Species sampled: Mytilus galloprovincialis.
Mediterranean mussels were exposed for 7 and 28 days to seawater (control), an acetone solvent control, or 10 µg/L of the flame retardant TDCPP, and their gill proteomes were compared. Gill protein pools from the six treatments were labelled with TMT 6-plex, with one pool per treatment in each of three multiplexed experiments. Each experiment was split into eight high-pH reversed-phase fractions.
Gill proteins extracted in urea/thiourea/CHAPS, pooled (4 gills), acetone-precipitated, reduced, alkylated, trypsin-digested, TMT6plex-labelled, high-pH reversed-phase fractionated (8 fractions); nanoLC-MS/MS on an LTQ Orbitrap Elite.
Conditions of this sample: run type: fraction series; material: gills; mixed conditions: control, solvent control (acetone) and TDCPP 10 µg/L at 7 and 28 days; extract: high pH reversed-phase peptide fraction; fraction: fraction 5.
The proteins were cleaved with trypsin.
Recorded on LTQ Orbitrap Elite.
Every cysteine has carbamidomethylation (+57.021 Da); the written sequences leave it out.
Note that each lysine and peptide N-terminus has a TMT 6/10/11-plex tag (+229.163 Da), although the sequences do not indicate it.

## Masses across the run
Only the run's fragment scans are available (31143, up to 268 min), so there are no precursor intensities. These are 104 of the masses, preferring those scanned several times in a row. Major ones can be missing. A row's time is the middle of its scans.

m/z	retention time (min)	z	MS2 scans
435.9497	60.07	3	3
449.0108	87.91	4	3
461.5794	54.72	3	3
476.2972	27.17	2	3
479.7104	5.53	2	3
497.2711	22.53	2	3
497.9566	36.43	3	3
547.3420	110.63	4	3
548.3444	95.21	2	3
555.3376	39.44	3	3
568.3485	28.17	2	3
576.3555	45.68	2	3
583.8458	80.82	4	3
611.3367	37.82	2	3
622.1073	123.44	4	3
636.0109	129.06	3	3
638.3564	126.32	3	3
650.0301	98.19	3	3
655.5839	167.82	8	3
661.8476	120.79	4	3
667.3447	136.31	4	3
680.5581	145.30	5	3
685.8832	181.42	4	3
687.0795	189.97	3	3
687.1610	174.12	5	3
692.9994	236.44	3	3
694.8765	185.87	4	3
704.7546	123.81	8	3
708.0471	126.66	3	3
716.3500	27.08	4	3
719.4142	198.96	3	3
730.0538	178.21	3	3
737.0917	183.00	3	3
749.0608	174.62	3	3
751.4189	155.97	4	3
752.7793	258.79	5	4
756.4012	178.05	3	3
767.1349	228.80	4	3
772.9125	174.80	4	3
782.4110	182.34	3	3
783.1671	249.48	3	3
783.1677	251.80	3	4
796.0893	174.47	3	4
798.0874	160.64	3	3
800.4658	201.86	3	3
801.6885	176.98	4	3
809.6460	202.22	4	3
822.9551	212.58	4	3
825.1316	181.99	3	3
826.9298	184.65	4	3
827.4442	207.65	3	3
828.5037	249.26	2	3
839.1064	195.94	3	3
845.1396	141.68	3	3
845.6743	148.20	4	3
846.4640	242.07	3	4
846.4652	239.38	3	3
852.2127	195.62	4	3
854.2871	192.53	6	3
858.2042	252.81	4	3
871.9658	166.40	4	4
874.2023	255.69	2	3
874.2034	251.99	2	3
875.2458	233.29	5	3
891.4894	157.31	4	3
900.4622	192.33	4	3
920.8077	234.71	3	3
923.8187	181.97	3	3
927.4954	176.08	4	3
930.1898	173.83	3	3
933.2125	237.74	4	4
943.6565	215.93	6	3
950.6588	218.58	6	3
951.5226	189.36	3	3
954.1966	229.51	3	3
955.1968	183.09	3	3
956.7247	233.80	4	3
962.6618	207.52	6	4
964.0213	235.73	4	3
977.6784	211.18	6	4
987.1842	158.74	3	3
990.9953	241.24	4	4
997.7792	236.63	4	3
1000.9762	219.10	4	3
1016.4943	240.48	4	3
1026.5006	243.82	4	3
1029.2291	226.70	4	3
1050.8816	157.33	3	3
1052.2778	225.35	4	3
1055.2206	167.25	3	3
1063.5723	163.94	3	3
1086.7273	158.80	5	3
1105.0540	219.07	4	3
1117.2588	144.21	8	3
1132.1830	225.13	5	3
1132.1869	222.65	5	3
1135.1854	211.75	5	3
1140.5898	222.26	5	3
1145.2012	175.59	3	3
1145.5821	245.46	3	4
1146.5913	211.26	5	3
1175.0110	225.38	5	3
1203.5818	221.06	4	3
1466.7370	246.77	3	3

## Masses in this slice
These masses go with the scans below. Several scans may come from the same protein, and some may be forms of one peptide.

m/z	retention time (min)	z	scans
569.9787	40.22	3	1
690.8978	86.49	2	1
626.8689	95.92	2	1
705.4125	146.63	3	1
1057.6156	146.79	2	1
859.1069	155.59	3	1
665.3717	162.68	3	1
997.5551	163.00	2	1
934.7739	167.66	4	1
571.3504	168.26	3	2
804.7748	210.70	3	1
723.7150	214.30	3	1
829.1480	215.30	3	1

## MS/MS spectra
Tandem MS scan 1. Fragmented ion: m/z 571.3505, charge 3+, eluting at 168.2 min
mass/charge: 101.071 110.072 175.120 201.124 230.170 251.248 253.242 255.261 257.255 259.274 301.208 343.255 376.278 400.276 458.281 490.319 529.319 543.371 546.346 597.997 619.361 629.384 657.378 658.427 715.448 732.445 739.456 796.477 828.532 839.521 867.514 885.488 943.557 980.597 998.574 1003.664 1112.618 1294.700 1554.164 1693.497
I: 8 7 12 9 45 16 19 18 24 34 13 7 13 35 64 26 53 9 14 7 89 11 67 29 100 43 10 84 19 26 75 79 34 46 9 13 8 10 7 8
ID: IDIPAGALLENK
Estimated confidence: confident, 99%
Interpreted peaks: 230.170 cleaved tag | 343.255 b1 | 376.278 y1 | 458.281 b2 | 490.319 y2 | 543.371 a3 | 619.361 y3 | 732.445 y4 | 739.456 b5 | 796.477 b6 | 839.521 a7 | 867.514 b7 | 980.597 b8
Probable second peptide in the scan: AVEQIDIGGVTLLR, 3+, precursor 571.67. Ions: 175.120 y1 | 400.276 b2 | 529.319 b3 | 657.378 b4 | 658.427 y6 | 715.448 y7 | 828.532 y8 | 885.488 b6 | 943.557 y9 | 998.574 b7 | 1112.618 b9

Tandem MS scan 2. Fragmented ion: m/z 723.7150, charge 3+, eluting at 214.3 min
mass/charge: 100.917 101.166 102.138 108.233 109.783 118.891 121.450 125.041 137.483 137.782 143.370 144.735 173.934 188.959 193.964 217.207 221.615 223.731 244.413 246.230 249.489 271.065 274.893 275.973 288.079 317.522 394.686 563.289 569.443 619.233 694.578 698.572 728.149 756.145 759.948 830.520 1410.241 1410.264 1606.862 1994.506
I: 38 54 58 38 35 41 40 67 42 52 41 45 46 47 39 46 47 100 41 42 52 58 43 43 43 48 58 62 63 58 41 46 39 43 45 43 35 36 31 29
ID: unidentified

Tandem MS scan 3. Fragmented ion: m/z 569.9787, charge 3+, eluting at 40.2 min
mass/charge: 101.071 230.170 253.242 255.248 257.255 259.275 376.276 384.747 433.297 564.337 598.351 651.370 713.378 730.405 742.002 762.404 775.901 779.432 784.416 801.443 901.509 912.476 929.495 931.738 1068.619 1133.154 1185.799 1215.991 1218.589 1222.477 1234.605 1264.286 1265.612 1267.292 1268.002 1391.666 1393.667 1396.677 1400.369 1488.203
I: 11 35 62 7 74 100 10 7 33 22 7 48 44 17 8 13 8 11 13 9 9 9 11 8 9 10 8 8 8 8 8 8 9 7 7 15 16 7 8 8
ID: TRQDAQQSMGK
Estimated confidence: confident, 99%
Interpreted peaks: 101.071 imm(Q) | 230.170 cleaved tag | 376.276 y1 | 433.297 y2 | 564.337 y3 | 598.351 b3-NH3 | 651.370 y4 | 713.378 b4-NH3 | 730.405 b4 | 762.404 y5-NH3 | 779.432 y5 | 784.416 b5-NH3 | 801.443 b5 | 901.509 a6 | 912.476 b6-NH3 | 929.495 b6

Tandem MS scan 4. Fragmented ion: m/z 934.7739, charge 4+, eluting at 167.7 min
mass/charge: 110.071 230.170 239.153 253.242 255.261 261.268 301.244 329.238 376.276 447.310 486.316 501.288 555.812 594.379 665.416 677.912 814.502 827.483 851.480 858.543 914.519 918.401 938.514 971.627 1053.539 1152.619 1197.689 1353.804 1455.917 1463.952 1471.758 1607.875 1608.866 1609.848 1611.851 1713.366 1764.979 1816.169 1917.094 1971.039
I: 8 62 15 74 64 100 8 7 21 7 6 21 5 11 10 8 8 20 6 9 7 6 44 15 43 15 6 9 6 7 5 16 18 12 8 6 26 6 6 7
ID: VGDKLPAVDLFENDPGTKVN(+0.98)SGEAFAK
Estimated confidence: confident, 98%
Interpreted peaks: 230.170 cleaved tag | 301.244 a1 | 329.238 b1 | 376.276 y1 | 447.310 y2 | 486.316 b5++ | 501.288 b3 | 594.379 y3 | 665.416 y4 | 827.483 int. PGTKVN(+0.98) | 851.480 y6 | 858.543 b4 | 938.514 y7 | 971.627 b5 | 1053.539 y8 | 1353.804 b9 | 1764.979 y13

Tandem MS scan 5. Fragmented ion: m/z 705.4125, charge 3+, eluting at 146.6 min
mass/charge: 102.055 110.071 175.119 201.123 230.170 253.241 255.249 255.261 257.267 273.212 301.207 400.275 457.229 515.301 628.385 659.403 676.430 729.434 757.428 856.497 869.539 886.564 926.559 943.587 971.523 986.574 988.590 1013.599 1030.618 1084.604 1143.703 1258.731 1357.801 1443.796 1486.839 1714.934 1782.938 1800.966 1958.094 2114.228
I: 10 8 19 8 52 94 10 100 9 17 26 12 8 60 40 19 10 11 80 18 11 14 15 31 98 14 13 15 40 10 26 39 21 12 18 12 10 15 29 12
ID: AVDLEVDLSGPLGSKR
Estimated confidence: confident, 99%
Interpreted peaks: 102.055 imm(E) | 175.119 y1 | 201.123 int. LS | 230.170 cleaved tag | 273.212 a1 | 301.207 b1 | 400.275 b2 | 457.229 int. VDLE | 515.301 b3 | 628.385 b4 | 659.403 y4-NH3 | 676.430 y4 | 729.434 a5 | 757.428 b5 | 856.497 b6 | 869.539 y6-NH3 | 886.564 y6 | 926.559 y7-NH3 | 943.587 y7 | 971.523 b7 | 1013.599 y8-NH3 | 1030.618 y8 | 1084.604 b8 | 1143.703 y9 | 1258.731 y10 | 1357.801 y11 | 1486.839 y12 | 2114.228 p

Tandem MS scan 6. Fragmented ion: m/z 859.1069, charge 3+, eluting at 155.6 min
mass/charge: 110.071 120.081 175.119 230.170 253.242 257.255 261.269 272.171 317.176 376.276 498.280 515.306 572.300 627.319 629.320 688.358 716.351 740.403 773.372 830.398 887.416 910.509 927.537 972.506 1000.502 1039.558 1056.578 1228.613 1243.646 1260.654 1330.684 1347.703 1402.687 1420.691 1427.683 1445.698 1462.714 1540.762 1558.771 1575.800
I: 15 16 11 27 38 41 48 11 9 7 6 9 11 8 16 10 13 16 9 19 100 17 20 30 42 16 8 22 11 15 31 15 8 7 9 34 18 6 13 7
ID: GGGGGGGSGGGLLDSGFEGLLESRPR
Estimated confidence: confident, 99%
Interpreted peaks: 120.081 imm(F) | 175.119 y1 | 230.170 cleaved tag | 272.171 y2 | 498.280 y4-NH3 | 515.306 y4 | 572.300 b6 | 627.319 y5-NH3 | 629.320 b7 | 688.358 a8 | 716.351 b8 | 740.403 y6-NH3 | 773.372 b9 | 830.398 b10 | 887.416 b11 | 910.509 y8-NH3 | 927.537 y8 | 972.506 a12 | 1000.502 b12 | 1039.558 y9-NH3 | 1056.578 y9 | 1228.613 b14 | 1243.646 y11-NH3 | 1330.684 y12-NH3 | 1347.703 y12 | 1445.698 y13-NH3 | 1462.714 y13 | 1558.771 y14-NH3 | 1575.800 y14

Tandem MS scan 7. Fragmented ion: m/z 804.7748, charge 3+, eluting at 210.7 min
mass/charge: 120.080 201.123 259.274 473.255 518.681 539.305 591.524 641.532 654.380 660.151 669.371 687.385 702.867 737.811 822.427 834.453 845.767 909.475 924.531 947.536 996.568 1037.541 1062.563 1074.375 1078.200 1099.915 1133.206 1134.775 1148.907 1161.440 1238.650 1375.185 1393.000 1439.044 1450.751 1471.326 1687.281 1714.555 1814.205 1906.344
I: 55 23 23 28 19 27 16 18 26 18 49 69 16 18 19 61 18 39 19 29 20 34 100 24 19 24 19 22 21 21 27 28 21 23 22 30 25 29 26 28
ID: NELTFLDLTVQQIEHLNR
Estimated confidence: fairly confident, 90%
Interpreted peaks: 120.080 imm(F) | 201.123 int. TV | 473.255 b2 | 539.305 y4 | 669.371 b4-H2O | 687.385 b4 | 834.453 b5 | 947.536 b6 | 1037.541 y8 | 1062.563 b7

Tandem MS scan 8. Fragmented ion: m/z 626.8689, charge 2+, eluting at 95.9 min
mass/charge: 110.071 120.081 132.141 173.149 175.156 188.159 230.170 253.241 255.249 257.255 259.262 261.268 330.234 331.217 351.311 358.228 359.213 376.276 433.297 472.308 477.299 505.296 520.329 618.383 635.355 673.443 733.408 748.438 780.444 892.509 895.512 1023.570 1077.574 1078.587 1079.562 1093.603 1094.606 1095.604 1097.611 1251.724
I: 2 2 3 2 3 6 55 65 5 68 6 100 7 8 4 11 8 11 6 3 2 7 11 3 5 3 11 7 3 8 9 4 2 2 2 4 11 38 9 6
ID: QFLDSGK
Estimated confidence: confident, 99%
Interpreted peaks: 120.081 imm(F) | 230.170 cleaved tag | 330.234 a1 | 358.228 b1 | 376.276 y1 | 433.297 y2 | 477.299 a2 | 505.296 b2 | 520.329 y3 | 618.383 b3 | 635.355 y4 | 733.408 b4 | 748.438 y5 | 895.512 y6

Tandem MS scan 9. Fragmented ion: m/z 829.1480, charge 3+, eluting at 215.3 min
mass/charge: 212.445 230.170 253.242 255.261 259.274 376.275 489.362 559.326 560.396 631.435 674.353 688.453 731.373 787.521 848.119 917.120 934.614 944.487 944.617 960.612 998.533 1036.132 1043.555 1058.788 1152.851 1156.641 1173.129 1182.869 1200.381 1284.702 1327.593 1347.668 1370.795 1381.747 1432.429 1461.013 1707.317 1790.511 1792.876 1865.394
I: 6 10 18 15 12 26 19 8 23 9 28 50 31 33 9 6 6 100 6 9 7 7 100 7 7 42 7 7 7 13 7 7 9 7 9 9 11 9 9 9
ID: TLDN(+0.98)GVNVIQLETAVGAAIK
Estimated confidence: confident, 99%
Interpreted peaks: 230.170 cleaved tag | 376.275 y1 | 489.362 y2 | 559.326 b3 | 560.396 y3 | 631.435 y4 | 674.353 b4 | 688.453 y5 | 731.373 b5 | 787.521 y6 | 944.487 b7 | 1043.555 b8 | 1156.641 b9 | 1284.702 b10

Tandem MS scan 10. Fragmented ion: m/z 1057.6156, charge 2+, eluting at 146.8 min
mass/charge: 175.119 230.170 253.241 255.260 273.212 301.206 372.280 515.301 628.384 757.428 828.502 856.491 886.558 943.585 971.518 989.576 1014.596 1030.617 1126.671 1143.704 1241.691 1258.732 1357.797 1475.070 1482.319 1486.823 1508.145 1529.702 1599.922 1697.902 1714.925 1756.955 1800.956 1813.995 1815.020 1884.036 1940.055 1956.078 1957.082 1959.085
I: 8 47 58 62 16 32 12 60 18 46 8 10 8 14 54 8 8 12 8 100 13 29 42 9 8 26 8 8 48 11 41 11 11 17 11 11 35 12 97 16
Same neutral mass as scan 5, in a different charge state and at about the same time. Recurring here: that scan's y1, y6, y7, y8, y9, y10, y11 and y12.
ID: AVDLEVDLSGPLGSKR
Estimated confidence: confident, 99%
Interpreted peaks: 175.119 y1 | 230.170 cleaved tag | 273.212 a1 | 301.206 b1 | 372.280 a2 | 515.301 b3 | 628.384 b4 | 757.428 b5 | 828.502 a6 | 856.491 b6 | 886.558 y6 | 943.585 y7 | 971.518 b7 | 1030.617 y8 | 1126.671 y9-NH3 | 1143.704 y9 | 1241.691 y10-NH3 | 1258.732 y10 | 1357.797 y11 | 1486.823 y12 | 1599.922 y13 | 1697.902 y14-NH3 | 1714.925 y14 | 1813.995 y15

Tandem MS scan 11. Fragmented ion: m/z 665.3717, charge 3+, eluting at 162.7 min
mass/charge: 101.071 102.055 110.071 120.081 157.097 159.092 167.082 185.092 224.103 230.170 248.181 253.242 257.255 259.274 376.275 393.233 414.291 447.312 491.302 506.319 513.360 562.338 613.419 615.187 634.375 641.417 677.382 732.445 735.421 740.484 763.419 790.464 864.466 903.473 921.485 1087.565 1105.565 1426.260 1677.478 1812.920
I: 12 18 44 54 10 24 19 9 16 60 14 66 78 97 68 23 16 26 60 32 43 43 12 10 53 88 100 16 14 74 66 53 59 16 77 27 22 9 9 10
ID: YLQETGPSVLWDK
Estimated confidence: confident, 99%
Interpreted peaks: 101.071 imm(Q) | 102.055 imm(E) | 157.097 int. PS-CO | 159.092 imm(W) | 167.082 int. PS-H2O | 185.092 int. PS | 230.170 cleaved tag | 376.275 y1 | 393.233 b1 | 491.302 y2 | 506.319 b2 | 634.375 b3 | 677.382 y3 | 735.421 a4 | 763.419 b4 | 790.464 y4 | 864.466 b5 | 903.473 b6-H2O | 921.485 b6 | 1087.565 b8-H2O | 1105.565 b8

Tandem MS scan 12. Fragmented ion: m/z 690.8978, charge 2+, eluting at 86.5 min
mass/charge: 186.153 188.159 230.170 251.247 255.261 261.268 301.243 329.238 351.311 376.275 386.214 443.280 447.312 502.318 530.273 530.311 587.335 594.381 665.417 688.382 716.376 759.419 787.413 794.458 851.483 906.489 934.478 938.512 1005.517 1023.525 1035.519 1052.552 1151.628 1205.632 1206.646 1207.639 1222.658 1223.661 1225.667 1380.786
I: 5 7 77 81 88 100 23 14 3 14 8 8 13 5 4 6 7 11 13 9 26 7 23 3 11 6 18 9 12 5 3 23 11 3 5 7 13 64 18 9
Compared with scan 4, this peptide measures about 2355.29 Da lighter. The peaks in common include scan 4's b1, y1, y2, y3, y4, y6 and y7.
ID: VNSGEAFAK
Estimated confidence: confident, 99%
Interpreted peaks: 230.170 cleaved tag | 301.243 a1 | 329.238 b1 | 376.275 y1 | 443.280 b2 | 447.312 y2 | 502.318 a3 | 530.311 b3 | 587.335 b4 | 594.381 y3 | 665.417 y4 | 688.382 a5 | 716.376 b5 | 759.419 a6 | 787.413 b6 | 794.458 y5 | 851.483 y6 | 906.489 a7 | 934.478 b7 | 938.512 y7 | 1005.517 b8 | 1052.552 y8 | 1380.786 p

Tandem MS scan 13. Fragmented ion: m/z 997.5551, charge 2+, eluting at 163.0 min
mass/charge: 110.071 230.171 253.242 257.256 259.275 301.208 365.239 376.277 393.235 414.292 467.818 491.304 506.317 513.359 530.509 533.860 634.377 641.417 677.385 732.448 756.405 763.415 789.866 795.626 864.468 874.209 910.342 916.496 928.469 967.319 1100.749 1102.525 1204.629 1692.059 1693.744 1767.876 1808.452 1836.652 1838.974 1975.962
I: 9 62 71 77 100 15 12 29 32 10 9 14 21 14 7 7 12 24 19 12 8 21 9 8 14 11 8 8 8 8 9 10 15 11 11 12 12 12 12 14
The same neutral mass as scan 11, in a different charge state and at about the same time. Recurring here: scan 11's b1, b2, b3, b4, b5, y1, y2 and y3.
ID: YLQETGPSVLWDK
Estimated confidence: confident, 99%
Interpreted peaks: 230.171 cleaved tag | 365.239 a1 | 376.277 y1 | 393.235 b1 | 491.304 y2 | 506.317 b2 | 634.377 b3 | 677.385 y3 | 763.415 b4 | 864.468 b5 | 1204.629 b9

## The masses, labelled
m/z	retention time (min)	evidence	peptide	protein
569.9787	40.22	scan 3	TRQDAQQSMGK	UTP--glucose-1-phosphate uridylyltransferase (A0A8B6ET33)
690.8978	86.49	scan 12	VNSGEAFAK	Peroxiredoxin-5 (A0A8B6GKK6)
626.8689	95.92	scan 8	QFLDSGK	UTP--glucose-1-phosphate uridylyltransferase (A0A8B6ET33)
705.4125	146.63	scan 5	AVDLEVDLSGPLGSKR	Peroxiredoxin-5 (A0A8B6GKK6)
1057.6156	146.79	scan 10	AVDLEVDLSGPLGSKR	Peroxiredoxin-5 (A0A8B6GKK6)
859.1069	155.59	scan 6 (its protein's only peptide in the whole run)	GGGGGGGSGGGLLDSGFEGLLESRPR	Centrosome and spindle pole-associated protein 1 (A0A8B6C2U8) (rests on one peptide)
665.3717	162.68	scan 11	YLQETGPSVLWDK	UTP--glucose-1-phosphate uridylyltransferase (A0A8B6ET33)
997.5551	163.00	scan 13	YLQETGPSVLWDK	UTP--glucose-1-phosphate uridylyltransferase (A0A8B6ET33)
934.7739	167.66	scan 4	VGDKLPAVDLFENDPGTKVN(+0.98)SGEAFAK	Peroxiredoxin-5 (A0A8B6GKK6)
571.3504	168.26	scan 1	IDIPAGALLENK	UTP--glucose-1-phosphate uridylyltransferase (A0A8B6ET33)
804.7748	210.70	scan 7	NELTFLDLTVQQIEHLNR	UTP--glucose-1-phosphate uridylyltransferase (A0A8B6ET33)
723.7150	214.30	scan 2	unknown	-
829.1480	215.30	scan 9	TLDN(+0.98)GVNVIQLETAVGAAIK	UTP--glucose-1-phosphate uridylyltransferase (A0A8B6ET33)

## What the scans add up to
- Scans 1, 3, 7, 8, 9, 11 and 13: 6 peptides of UTP--glucose-1-phosphate uridylyltransferase (MGAL_10B071031, A0A8B6ET33). These scans cover residues 39-49, 80-92, 148-165, 250-256, 368-387 and 496-507 of its 518 residues.
- Scans 4, 5, 10 and 12: 3 peptides of Peroxiredoxin-5 (MGAL_10B088510, A0A8B6GKK6). These scans cover residues 36-62 and 138-153 of its 190 residues.